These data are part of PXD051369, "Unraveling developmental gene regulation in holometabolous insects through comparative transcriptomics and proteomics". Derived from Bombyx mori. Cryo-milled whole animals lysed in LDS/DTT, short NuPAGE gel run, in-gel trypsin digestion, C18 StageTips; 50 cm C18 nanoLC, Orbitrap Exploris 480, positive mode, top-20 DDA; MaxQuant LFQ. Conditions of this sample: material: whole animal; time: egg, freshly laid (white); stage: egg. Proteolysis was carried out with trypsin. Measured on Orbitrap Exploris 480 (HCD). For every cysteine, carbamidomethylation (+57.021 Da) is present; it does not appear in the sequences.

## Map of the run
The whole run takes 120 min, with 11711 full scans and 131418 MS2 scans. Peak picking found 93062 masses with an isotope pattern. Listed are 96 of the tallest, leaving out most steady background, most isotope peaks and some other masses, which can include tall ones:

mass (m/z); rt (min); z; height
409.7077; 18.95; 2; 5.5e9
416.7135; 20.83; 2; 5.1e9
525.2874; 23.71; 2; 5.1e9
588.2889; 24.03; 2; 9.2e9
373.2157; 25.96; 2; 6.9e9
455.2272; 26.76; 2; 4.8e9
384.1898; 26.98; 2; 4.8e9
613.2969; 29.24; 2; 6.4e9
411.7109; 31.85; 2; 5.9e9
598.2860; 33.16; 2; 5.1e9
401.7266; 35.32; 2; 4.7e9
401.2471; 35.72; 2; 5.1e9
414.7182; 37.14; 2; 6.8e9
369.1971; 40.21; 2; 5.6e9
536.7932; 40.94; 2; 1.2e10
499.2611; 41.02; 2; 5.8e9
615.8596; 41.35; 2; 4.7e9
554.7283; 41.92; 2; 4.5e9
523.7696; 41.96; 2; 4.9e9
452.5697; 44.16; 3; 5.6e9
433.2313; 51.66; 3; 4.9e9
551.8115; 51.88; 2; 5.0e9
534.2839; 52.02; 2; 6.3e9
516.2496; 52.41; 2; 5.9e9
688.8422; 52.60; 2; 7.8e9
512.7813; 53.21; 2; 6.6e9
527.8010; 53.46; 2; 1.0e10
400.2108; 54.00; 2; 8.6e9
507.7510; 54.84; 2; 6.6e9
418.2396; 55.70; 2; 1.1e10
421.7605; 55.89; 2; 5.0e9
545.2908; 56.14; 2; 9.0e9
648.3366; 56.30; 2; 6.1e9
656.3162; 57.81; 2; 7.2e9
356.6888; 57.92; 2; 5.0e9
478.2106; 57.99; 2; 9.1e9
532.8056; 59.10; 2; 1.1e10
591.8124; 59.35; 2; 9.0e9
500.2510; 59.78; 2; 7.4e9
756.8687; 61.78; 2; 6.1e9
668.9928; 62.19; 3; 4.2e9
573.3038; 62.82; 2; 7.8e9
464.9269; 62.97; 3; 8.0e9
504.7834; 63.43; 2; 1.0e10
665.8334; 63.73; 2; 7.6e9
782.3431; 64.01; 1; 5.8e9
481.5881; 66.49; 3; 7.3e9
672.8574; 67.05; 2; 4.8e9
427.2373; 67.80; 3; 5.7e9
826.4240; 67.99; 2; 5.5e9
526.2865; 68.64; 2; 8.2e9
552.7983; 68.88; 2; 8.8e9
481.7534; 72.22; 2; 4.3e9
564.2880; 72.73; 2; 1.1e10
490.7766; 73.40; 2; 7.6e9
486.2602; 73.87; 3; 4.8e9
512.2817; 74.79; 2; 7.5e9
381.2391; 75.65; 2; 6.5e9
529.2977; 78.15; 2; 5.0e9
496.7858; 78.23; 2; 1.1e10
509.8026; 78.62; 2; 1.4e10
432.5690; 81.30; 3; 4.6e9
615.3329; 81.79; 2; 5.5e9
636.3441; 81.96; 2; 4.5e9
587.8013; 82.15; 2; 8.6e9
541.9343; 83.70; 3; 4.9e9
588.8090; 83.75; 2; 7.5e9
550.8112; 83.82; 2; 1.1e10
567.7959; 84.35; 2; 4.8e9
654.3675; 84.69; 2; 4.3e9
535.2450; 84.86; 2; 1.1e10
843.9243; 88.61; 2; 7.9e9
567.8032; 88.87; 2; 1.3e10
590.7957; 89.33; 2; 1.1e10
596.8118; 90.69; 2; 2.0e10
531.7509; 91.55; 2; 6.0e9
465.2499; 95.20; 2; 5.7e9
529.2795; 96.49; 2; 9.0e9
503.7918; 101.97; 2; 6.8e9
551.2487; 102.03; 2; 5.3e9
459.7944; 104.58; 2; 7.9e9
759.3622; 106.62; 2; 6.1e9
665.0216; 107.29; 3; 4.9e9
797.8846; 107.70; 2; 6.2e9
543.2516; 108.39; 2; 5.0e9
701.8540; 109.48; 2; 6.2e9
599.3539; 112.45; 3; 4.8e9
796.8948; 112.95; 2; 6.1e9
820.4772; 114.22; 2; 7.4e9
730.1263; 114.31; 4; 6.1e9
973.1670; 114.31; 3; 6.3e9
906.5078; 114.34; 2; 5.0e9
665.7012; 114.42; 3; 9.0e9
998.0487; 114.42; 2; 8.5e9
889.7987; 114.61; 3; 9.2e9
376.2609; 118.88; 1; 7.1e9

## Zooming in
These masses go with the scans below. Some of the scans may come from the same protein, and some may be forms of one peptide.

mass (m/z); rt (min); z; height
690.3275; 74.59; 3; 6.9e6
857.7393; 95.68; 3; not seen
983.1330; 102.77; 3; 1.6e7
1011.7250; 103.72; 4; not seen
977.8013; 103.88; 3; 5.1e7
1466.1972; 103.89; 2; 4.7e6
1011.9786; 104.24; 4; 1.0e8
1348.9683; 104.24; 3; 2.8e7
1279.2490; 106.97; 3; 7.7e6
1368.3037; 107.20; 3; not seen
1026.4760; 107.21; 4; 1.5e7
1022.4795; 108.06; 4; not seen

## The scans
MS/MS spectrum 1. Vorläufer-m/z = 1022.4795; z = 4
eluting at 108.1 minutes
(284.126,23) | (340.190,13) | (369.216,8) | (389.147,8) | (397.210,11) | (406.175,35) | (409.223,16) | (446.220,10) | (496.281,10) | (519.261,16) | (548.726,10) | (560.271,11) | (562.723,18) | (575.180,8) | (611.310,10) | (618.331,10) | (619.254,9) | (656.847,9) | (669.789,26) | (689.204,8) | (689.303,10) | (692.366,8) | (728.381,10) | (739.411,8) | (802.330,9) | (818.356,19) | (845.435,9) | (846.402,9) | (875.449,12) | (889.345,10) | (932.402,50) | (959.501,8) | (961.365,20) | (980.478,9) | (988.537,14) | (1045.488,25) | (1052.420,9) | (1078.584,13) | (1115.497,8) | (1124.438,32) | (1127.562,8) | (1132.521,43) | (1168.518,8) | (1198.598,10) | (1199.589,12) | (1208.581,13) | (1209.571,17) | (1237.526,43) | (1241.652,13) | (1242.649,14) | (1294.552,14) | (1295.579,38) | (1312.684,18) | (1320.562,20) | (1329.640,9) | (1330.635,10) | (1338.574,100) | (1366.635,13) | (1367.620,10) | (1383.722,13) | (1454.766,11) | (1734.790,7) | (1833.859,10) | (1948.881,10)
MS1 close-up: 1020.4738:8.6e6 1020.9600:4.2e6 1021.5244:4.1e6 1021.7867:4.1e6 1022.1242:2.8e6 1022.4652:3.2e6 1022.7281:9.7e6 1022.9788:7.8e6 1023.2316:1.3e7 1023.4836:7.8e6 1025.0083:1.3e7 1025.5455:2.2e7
Leading candidate: unidentified

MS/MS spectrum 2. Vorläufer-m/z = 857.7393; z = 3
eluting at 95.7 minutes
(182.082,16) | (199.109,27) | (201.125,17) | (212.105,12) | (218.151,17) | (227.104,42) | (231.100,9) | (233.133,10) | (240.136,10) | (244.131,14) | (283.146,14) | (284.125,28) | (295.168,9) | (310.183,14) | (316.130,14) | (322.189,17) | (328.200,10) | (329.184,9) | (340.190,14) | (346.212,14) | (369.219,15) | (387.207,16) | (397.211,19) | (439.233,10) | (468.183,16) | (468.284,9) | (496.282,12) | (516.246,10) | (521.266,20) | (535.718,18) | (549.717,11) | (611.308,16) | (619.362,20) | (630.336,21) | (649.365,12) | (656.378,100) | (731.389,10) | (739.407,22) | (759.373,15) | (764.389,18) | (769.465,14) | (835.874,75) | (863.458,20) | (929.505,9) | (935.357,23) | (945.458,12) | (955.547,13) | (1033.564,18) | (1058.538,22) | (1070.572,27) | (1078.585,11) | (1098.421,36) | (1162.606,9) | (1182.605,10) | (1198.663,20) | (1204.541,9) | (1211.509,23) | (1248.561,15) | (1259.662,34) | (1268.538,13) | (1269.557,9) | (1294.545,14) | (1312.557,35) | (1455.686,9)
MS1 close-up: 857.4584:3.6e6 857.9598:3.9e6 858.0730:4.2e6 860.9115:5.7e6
Leading candidate: M[Oxidation]SGEQRDDYLTPEGLVDKPELY, very high
Explained peaks: {"182.082": "y(1) +Y", "295.168": "y(2) +L", "521.266": "y(4) +PE", "649.365": "y(5) +K", "764.389": "y(6) +D", "863.458": "y(7) +V", "1033.564": "y(9) +GL", "1162.606": "y(10) +E", "1259.662": "y(11) +P", "630.336": "y(11)^2+", "935.357": "b(8)", "468.183": "b(8)^2+", "1098.421": "b(9) +Y", "549.717": "b(9)^2+", "1211.509": "b(10) +L", "1312.557": "b(11) +T", "1248.561": "b(11)-CH4SO", "1294.545": "b(11)-H2O", "284.125": "internal-PEG", "340.190": "internal-PEL", "397.211": "internal-PEGL", "468.284": "internal-KPEL", "496.282": "internal-PEGLV", "611.308": "internal-PEGLVD"}

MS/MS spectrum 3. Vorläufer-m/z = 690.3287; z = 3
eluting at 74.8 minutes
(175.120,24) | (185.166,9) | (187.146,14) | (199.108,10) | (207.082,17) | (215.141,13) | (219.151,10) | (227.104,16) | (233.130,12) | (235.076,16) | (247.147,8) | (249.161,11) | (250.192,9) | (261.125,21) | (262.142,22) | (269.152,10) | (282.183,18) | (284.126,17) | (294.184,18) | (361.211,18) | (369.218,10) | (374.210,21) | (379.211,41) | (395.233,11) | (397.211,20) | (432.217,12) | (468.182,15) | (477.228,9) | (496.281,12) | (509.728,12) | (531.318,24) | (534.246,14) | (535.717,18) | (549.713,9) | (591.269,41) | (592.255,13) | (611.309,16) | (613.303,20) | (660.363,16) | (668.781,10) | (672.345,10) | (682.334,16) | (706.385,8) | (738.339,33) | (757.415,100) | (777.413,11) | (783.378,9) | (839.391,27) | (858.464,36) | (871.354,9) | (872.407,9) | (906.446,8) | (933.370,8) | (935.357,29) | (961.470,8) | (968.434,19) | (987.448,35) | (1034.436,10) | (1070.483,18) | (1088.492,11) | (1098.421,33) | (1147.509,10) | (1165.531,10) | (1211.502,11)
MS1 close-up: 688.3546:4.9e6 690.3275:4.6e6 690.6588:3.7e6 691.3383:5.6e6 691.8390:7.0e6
Relative to scan 2, this peptide measures about 502.23 Da lighter. The peaks in common include that scan's b(8), b(8)^2+, b(9), b(9)^2+ and b(10). Moved by the same mass, divided by the ion's charge: that scan's y(10) to 660.363 (y(6) here), y(11) to 757.415 (y(7) here), y(11)^2+ to 379.211 (y(7)^2+ here).
Leading candidate: M[Oxidation]SGEQRDDYLTPEGLVDK, very high
Explained peaks: {"262.142": "y(2) +DK", "361.211": "y(3) +V", "531.318": "y(5) +GL", "660.363": "y(6) +E", "757.415": "y(7) +P", "379.211": "y(7)^2+", "858.464": "y(8) +T", "961.470": "y(17)^2+", "235.076": "b(2) +M[Oxidation]S", "935.357": "b(8)", "468.182": "b(8)^2+", "1098.421": "b(9) +Y", "549.713": "b(9)^2+", "1211.502": "b(10) +L", "1147.509": "b(10)-CH4SO", "207.082": "a(2)", "284.126": "internal-PEG", "397.211": "internal-PEGL", "496.281": "internal-PEGLV", "611.309": "internal-PEGLVD"}

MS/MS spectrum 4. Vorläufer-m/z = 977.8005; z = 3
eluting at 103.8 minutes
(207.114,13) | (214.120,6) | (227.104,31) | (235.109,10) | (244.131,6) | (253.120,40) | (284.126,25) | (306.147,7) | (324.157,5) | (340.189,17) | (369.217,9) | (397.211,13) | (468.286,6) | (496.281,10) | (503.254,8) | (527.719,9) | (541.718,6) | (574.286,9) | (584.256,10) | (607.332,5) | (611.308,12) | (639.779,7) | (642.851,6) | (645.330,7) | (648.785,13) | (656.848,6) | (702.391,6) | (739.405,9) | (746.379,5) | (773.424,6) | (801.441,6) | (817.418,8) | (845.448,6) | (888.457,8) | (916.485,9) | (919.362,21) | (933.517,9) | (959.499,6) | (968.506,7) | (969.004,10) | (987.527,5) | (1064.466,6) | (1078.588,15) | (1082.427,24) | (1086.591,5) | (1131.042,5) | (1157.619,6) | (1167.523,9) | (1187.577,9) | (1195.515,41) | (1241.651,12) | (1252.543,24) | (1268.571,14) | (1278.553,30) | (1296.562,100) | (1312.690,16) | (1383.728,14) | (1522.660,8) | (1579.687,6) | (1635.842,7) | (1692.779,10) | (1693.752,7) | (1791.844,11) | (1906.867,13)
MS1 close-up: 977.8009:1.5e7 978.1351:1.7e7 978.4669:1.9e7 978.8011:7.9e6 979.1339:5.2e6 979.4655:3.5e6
Leading candidate: MSGEQRDDYLTPEGLVDKPELYAAAY, very high
Explained peaks: {"253.120": "y(2) +AY", "324.157": "y(3) +A", "1635.842": "y(15)", "919.362": "b(8)", "1082.427": "b(9) +Y", "541.718": "b(9)^2+", "1195.515": "b(10) +L", "1296.562": "b(11) +T", "648.785": "b(11)^2+", "1522.660": "b(13) +PE", "1579.687": "b(14) +G", "1692.779": "b(15) +L", "1791.844": "b(16) +V", "1906.867": "b(17) +D", "1131.042": "b(20)^2+ +KPE", "1187.577": "b(21)^2+ +L", "235.109": "y(2)-H2O", "306.147": "y(3)-H2O", "916.485": "y(17)-H2O^2+", "1278.553": "b(11)-H2O", "639.779": "b(11)-H2O^2+", "1167.523": "a(10)", "1268.571": "a(11)", "214.120": "internal-AAA", "227.104": "internal-PE", "244.131": "internal-DK", "284.126": "internal-PEG", "340.189": "internal-PEL", "397.211": "internal-PEGL", "468.286": "internal-KPEL", "496.281": "internal-PEGLV", "503.254": "internal-PELY", "611.308": "internal-PEGLVD", "645.330": "internal-PELYAA"}

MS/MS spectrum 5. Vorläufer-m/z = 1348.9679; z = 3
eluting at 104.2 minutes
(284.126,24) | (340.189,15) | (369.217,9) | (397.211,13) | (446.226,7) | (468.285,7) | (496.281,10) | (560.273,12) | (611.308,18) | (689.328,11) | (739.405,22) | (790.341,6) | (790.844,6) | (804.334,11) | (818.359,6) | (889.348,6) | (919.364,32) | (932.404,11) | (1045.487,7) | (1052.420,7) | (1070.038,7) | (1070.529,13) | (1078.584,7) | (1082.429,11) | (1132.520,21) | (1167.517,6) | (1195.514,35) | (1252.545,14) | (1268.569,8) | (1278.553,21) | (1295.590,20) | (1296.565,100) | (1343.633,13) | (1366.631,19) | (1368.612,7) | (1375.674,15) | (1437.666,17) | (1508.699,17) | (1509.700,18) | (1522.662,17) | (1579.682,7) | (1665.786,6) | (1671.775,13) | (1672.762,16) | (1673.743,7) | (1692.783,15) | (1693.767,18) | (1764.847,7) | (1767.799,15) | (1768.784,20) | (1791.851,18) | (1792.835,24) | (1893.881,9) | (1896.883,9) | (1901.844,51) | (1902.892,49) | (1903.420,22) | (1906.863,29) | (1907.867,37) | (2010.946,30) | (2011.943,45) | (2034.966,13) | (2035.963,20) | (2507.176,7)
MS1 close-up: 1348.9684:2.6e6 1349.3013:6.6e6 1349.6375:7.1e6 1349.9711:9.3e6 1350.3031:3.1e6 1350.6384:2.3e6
Compared with scan 4, this peptide measures about 1113.50 Da heavier. Recurring here: that scan's b(9), b(10), b(11), b(13), b(14), b(15), b(16) and b(17). Shifted by that mass: scan 4's y(2) to 1366.631 (y(12) here), y(3) to 1437.666 (y(13) here).
Leading candidate: MSGEQRDDYLTPEGLVDKPELYAAAYSLNEENSDPK, very high
Explained peaks: {"446.226": "y(4)", "560.273": "y(5) +N", "818.359": "y(7) +EE", "932.404": "y(8) +N", "1045.487": "y(9) +L", "1132.520": "y(10) +S", "1295.590": "y(11) +Y", "1366.631": "y(12) +A", "1437.666": "y(13) +A", "1508.699": "y(14) +A", "1671.775": "y(15) +Y", "2010.946": "y(18) +PEL", "804.334": "b(7)", "919.364": "b(8) +D", "1082.429": "b(9) +Y", "1195.514": "b(10) +L", "1296.565": "b(11) +T", "1522.662": "b(13) +PE", "1579.682": "b(14) +G", "790.341": "b(14)^2+", "1692.783": "b(15) +L", "1791.851": "b(16) +V", "1906.863": "b(17) +D", "2034.966": "b(18) +K", "1375.674": "b(25)^2+", "1896.883": "y(17)-NH3", "1278.553": "b(11)-H2O", "1167.517": "a(10)", "1268.569": "a(11)", "284.126": "internal-PEG", "340.189": "internal-PEL", "397.211": "internal-PEGL", "468.285": "internal-KPEL", "496.281": "internal-PEGLV", "611.308": "internal-PEGLVD", "790.844": "b(14)^2+ isotope", "1509.700": "y(14) isotope", "1907.867": "b(17) isotope", "2011.943": "y(18) isotope", "2035.963": "b(18) isotope"}

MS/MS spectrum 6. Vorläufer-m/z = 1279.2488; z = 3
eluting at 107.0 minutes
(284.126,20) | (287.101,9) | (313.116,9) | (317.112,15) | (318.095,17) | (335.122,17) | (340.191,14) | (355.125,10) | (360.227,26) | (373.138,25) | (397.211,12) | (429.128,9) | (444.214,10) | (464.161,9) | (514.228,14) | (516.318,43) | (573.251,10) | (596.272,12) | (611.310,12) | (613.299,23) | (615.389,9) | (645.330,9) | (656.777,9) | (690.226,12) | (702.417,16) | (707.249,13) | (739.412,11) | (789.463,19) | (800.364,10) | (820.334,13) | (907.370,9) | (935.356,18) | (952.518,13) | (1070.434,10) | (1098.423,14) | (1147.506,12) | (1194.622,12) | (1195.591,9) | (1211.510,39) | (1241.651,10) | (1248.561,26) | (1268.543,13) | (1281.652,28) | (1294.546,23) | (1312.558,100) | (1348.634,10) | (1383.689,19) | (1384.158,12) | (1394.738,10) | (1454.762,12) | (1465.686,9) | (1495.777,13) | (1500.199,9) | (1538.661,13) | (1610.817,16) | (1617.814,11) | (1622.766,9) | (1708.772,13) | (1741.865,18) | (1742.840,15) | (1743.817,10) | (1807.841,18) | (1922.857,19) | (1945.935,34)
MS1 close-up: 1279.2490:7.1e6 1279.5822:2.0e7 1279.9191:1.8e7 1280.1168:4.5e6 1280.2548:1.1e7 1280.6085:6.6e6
Against scan 2, the neutral mass is about 1264.53 Da heavier. Recurring here: that scan's b(8), b(9), b(10) and b(11).
Leading candidate: M[Oxidation]SGEQRDDYLTPEGLVDKPELYAAAYSLNEENSD, high
Explained peaks: {"335.122": "y(3) +NSD", "464.161": "y(4) +E", "707.249": "y(6) +NE", "907.370": "y(8) +SL", "1070.434": "y(9) +Y", "820.334": "b(7)", "935.356": "b(8) +D", "1098.423": "b(9) +Y", "1211.510": "b(10) +L", "1312.558": "b(11) +T", "656.777": "b(11)^2+", "1538.661": "b(13) +PE", "1708.772": "b(15) +GL", "1807.841": "b(16) +V", "1922.857": "b(17) +D", "1195.591": "b(21)^2+", "317.112": "y(3)-H2O", "318.095": "y(3)-NH3", "690.226": "y(6)-NH3", "1147.506": "b(10)-CH4SO", "1248.561": "b(11)-CH4SO", "1294.546": "b(11)-H2O", "1500.199": "b(27)-NH3^2+", "284.126": "internal-PEG", "340.191": "internal-PEL", "355.125": "internal-NEE-H2O", "373.138": "internal-NEE", "397.211": "internal-PEGL", "444.214": "internal-SLNE", "611.310": "internal-PEGLVD", "645.330": "internal-PELYAA"}

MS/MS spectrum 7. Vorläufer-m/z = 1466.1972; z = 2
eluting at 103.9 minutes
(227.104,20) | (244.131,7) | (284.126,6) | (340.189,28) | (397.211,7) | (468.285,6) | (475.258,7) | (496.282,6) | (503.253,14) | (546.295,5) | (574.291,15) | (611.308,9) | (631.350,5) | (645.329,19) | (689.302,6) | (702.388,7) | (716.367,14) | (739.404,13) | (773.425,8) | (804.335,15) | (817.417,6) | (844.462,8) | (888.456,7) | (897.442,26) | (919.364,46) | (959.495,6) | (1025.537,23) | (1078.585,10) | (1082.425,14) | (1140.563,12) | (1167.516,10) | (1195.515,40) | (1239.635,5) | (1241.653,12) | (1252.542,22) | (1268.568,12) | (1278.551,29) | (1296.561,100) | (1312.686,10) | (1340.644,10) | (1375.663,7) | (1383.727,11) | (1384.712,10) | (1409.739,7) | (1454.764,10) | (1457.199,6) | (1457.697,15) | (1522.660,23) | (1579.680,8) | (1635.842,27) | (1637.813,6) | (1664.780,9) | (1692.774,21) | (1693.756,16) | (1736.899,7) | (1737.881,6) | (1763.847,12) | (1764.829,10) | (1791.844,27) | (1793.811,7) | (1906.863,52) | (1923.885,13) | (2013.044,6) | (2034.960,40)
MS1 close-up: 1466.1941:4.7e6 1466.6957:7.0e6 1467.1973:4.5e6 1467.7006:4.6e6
The same neutral mass as scan 4, in a different charge state and at about the same time. Shared peaks include that scan's b(10), b(11), b(13), b(14), b(15), b(16), b(17) and y(15).
Leading candidate: MSGEQRDDYLTPEGLVDKPELYAAAY, very high
Explained peaks: {"897.442": "y(8)", "1025.537": "y(9) +K", "1140.563": "y(10) +D", "1239.635": "y(11) +V", "1409.739": "y(13) +GL", "1635.842": "y(15) +PE", "1736.899": "y(16) +T", "2013.044": "y(18) +YL", "689.302": "b(6)", "804.335": "b(7) +D", "919.364": "b(8) +D", "1082.425": "b(9) +Y", "1195.515": "b(10) +L", "1296.561": "b(11) +T", "1522.660": "b(13) +PE", "1579.680": "b(14) +G", "1692.774": "b(15) +L", "1791.844": "b(16) +V", "1906.863": "b(17) +D", "2034.960": "b(18) +K", "1375.663": "b(25)^2+", "1278.551": "b(11)-H2O", "1167.516": "a(10)", "1268.568": "a(11)", "1664.780": "a(15)", "1763.847": "a(16)", "1457.199": "parent-H2O^2+", "1457.697": "parent-NH3^2+", "227.104": "internal-PE", "244.131": "internal-DK", "284.126": "internal-PEG", "340.189": "internal-PEL", "397.211": "internal-PEGL", "468.285": "internal-KPEL", "475.258": "internal-YLTP", "496.282": "internal-PEGLV", "503.253": "internal-PELY", "574.291": "internal-PELYA", "611.308": "internal-PEGLVD", "645.329": "internal-PELYAA"}

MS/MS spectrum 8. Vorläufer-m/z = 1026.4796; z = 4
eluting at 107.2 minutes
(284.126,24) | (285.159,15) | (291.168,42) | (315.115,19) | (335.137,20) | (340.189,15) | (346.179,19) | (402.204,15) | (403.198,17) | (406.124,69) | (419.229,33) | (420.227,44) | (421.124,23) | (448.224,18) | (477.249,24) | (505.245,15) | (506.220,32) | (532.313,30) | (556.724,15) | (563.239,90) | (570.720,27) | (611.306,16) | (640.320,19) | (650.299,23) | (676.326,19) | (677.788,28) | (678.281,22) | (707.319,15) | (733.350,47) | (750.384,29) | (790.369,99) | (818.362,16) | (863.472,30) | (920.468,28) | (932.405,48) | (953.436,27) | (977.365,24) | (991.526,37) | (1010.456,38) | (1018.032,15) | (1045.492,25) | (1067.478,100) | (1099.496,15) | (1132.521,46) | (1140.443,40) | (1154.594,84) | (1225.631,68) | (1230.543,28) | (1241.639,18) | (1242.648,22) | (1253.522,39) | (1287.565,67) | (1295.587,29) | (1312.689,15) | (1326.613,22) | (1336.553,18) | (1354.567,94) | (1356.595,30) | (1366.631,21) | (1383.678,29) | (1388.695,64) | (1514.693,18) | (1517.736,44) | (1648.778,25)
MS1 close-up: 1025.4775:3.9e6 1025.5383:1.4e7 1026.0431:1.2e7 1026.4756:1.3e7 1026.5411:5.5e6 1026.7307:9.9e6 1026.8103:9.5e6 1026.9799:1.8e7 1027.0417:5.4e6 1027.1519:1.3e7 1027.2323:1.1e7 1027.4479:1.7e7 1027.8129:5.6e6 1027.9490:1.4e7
Leading candidate: no confident match

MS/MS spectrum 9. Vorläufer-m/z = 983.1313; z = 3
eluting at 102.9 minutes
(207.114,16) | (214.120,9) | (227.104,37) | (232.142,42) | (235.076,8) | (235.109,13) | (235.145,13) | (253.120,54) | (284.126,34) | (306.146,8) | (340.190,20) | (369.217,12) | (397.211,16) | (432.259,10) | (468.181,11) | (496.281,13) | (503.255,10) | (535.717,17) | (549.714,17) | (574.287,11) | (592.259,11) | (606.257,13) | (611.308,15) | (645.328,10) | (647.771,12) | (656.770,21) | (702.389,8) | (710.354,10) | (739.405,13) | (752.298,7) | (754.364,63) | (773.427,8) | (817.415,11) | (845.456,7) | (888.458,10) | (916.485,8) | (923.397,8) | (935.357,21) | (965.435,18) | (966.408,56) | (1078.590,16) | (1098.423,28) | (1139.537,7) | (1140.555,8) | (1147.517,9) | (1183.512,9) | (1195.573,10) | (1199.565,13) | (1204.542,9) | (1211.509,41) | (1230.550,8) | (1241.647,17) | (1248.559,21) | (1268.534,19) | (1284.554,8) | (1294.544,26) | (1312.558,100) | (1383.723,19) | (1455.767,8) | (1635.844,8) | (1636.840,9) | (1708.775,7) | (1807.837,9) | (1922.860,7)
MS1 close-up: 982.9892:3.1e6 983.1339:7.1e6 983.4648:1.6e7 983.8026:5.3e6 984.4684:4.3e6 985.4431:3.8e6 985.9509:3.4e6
Relative to scan 7, the neutral mass is about 15.99 Da heavier. Shared peaks include scan 7's y(10) and y(15). Shifted by that mass: that scan's b(8) to 935.357, b(9) to 1098.423, b(10) to 1211.509, b(11) to 1312.558, b(15) to 1708.775.
Leading candidate: M[Oxidation]SGEQRDDYLTPEGLVDKPELYAAAY, high
Explained peaks: {"253.120": "y(2) +AY", "1140.555": "y(10)", "1635.844": "y(15)", "235.076": "b(2) +M[Oxidation]S", "935.357": "b(8)", "468.181": "b(8)^2+", "1098.423": "b(9) +Y", "549.714": "b(9)^2+", "1211.509": "b(10) +L", "606.257": "b(10)^2+", "1312.558": "b(11) +T", "1708.775": "b(15)", "1807.837": "b(16) +V", "1922.860": "b(17) +D", "1195.573": "b(21)^2+", "235.109": "y(2)-H2O", "306.146": "y(3)-H2O", "611.308": "y(11)-H2O^2+", "916.485": "y(17)-H2O^2+", "1147.517": "b(10)-CH4SO", "1248.559": "b(11)-CH4SO", "1294.544": "b(11)-H2O", "647.771": "b(11)-H2O^2+", "1183.512": "a(10)", "1284.554": "a(11)", "214.120": "internal-AAA", "284.126": "internal-PEG", "340.190": "internal-PEL", "397.211": "internal-PEGL", "496.281": "internal-PEGLV", "503.255": "internal-PELY", "574.287": "internal-PELYA", "645.328": "internal-PELYAA", "1636.840": "y(15) isotope"}

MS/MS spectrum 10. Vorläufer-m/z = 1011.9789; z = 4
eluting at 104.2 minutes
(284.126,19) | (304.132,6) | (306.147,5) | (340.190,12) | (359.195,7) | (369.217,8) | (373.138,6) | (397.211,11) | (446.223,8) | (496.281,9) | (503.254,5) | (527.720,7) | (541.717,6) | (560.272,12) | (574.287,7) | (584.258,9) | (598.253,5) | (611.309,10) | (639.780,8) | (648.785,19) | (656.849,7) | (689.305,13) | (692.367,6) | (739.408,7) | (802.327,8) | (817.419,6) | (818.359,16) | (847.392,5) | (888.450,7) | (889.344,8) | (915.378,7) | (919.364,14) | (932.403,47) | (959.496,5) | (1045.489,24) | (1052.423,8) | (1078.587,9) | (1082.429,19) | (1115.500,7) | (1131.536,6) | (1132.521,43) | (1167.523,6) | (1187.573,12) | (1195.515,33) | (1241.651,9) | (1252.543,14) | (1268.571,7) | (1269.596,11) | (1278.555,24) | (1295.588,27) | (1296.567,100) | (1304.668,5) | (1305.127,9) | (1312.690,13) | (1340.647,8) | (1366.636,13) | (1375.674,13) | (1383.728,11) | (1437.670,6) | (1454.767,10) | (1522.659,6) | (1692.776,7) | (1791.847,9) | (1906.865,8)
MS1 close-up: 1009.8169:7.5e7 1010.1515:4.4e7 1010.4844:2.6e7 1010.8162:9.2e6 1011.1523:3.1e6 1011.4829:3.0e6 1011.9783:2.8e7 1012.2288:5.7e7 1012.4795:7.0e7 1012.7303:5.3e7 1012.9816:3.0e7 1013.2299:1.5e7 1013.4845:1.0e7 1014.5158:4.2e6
Same neutral mass as scan 5, at another charge and at about the same time. The peaks in common include scan 5's b(25)^2+, y(5), y(7), y(8), y(9), y(10), y(11) and y(13).
Leading candidate: MSGEQRDDYLTPEGLVDKPELYAAAYSLNEENSDPK, very high
Explained peaks: {"359.195": "y(3) +DPK", "560.272": "y(5) +NS", "818.359": "y(7) +EE", "932.403": "y(8) +N", "1045.489": "y(9) +L", "1132.521": "y(10) +S", "1295.588": "y(11) +Y", "1437.670": "y(13) +AA", "689.305": "b(6)", "919.364": "b(8) +DD", "1082.429": "b(9) +Y", "541.717": "b(9)^2+", "1195.515": "b(10) +L", "1296.567": "b(11) +T", "648.785": "b(11)^2+", "1522.659": "b(13) +PE", "1692.776": "b(15) +GL", "1791.847": "b(16) +V", "1906.865": "b(17) +D", "1187.573": "b(21)^2+", "1375.674": "b(25)^2+", "915.378": "y(8)-NH3", "1115.500": "y(10)-NH3", "1278.555": "b(11)-H2O", "639.780": "b(11)-H2O^2+", "1167.523": "a(10)", "1268.571": "a(11)", "284.126": "internal-PEG", "306.147": "internal-YAA", "340.190": "internal-PEL", "373.138": "internal-NEE", "397.211": "internal-PEGL", "496.281": "internal-PEGLV", "503.254": "internal-PELY", "611.309": "internal-PEGLVD"}

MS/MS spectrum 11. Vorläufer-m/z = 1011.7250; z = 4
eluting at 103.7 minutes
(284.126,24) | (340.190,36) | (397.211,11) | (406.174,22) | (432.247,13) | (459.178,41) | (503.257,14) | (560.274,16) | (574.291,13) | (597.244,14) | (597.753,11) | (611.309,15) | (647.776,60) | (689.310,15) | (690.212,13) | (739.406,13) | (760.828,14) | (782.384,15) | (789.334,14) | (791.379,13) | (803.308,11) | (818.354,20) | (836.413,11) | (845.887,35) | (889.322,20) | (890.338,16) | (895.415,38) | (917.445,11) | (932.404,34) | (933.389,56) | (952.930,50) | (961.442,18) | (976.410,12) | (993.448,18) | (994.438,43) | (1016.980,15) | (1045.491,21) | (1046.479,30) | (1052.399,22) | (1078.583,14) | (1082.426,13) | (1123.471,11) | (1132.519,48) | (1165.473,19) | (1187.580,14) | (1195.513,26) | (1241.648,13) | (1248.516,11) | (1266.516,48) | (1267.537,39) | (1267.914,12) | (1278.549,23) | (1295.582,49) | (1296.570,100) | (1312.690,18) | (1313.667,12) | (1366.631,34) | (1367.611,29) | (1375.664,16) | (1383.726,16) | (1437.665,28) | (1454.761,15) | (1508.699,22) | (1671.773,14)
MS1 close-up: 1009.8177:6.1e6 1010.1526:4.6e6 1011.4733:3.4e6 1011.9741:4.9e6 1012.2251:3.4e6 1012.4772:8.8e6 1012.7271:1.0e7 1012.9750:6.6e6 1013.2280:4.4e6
Leading candidate: M[Oxidation]SGEQ[Ammonia-loss]RDDYLTPEGLVDKPELYAAAYSLNEENSDPK, very low
Explained peaks: {"560.274": "y(5)", "689.310": "y(6) +E", "818.354": "y(7) +E", "932.404": "y(8) +N", "1045.491": "y(9) +L", "1132.519": "y(10) +S", "1295.582": "y(11) +Y", "1366.631": "y(12) +A", "1437.665": "y(13) +A", "1508.699": "y(14) +A", "1671.773": "y(15) +Y", "803.308": "b(7)", "597.753": "b(10)^2+ +DYL", "1278.549": "y(11)-NH3", "284.126": "internal-PEG", "340.190": "internal-PEL", "397.211": "internal-PEGL", "503.257": "internal-PELY", "574.291": "internal-PELYA", "611.309": "internal-PEGLVD"}

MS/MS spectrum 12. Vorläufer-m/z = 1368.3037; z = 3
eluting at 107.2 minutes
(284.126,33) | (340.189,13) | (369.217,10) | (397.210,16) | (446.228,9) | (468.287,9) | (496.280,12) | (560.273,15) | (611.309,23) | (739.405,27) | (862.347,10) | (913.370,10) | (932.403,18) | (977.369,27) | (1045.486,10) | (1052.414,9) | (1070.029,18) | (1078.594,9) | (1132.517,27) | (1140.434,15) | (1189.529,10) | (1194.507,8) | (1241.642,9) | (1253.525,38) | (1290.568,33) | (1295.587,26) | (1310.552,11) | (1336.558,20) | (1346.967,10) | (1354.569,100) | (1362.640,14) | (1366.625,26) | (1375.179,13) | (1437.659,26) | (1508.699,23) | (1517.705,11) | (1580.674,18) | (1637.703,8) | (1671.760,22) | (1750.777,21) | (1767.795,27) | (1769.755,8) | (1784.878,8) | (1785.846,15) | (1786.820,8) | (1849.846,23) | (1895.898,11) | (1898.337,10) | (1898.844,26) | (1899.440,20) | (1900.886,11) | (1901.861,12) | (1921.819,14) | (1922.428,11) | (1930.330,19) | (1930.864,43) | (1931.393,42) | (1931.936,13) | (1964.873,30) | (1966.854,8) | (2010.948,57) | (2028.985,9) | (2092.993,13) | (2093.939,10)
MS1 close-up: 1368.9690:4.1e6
Leading candidate: [Acetyl]-M[Oxidation]SGEQRDDYLTPEGLVDKPELYAAAYSLNEENSDPK, very low
Explained peaks: {"446.228": "y(4)", "560.273": "y(5) +N", "932.403": "y(8) +NEE", "1045.486": "y(9) +L", "1132.517": "y(10) +S", "1295.587": "y(11) +Y", "1366.625": "y(12) +A", "1437.659": "y(13) +A", "1508.699": "y(14) +A", "1671.760": "y(15) +Y", "2010.948": "y(18) +PEL", "1070.029": "y(19)^2+ +K", "1375.179": "y(25)^2+", "862.347": "b(7)", "977.369": "b(8) +D", "1140.434": "b(9) +Y", "1253.525": "b(10) +L", "1354.569": "b(11) +T", "1580.674": "b(13) +PE", "1637.703": "b(14) +G", "1750.777": "b(15) +L", "1849.846": "b(16) +V", "1964.873": "b(17) +D", "2092.993": "b(18) +K", "1895.898": "y(17)-H2O", "913.370": "b(8)-CH4SO", "1189.529": "b(10)-CH4SO", "1290.568": "b(11)-CH4SO", "1336.558": "b(11)-H2O", "1785.846": "b(16)-CH4SO", "1346.967": "parent-CH4SO^3+", "1362.640": "parent-NH3^3+", "284.126": "internal-PEG", "340.189": "internal-PEL", "397.210": "internal-PEGL", "468.287": "internal-KPEL", "496.280": "internal-PEGLV", "611.309": "internal-PEGLVD"}

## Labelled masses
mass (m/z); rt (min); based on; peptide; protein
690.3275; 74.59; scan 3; M[Oxidation]SGEQRDDYLTPEGLVDK; VG
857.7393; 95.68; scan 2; M[Oxidation]SGEQRDDYLTPEGLVDKPELY; VG
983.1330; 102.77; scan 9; M[Oxidation]SGEQRDDYLTPEGLVDKPELYAAAY; VG
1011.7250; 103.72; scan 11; M[Oxidation]SGEQ[Ammonia-loss]RDDYLTPEGLVDKPELYAAAYSLNEENSDPK (only a guess); VG, if the peptide is right
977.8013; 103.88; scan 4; MSGEQRDDYLTPEGLVDKPELYAAAY; VG
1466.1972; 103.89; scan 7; MSGEQRDDYLTPEGLVDKPELYAAAY; VG
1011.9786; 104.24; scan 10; MSGEQRDDYLTPEGLVDKPELYAAAYSLNEENSDPK; VG
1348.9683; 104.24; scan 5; MSGEQRDDYLTPEGLVDKPELYAAAYSLNEENSDPK; VG
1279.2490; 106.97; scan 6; M[Oxidation]SGEQRDDYLTPEGLVDKPELYAAAYSLNEENSD; VG
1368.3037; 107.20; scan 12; [Acetyl]-M[Oxidation]SGEQRDDYLTPEGLVDKPELYAAAYSLNEENSDPK (only a guess); VG, if the peptide is right
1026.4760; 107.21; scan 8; unknown; -
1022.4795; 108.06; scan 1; unknown; -

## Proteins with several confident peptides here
- Scans 2, 3, 4, 5, 6, 7, 9 and 10: 5 peptides of Vitellogenin (VG, Q27309). These scans cover residues 1605-1640 of its 1782 residues. Scans 11 and 12 may belong here too.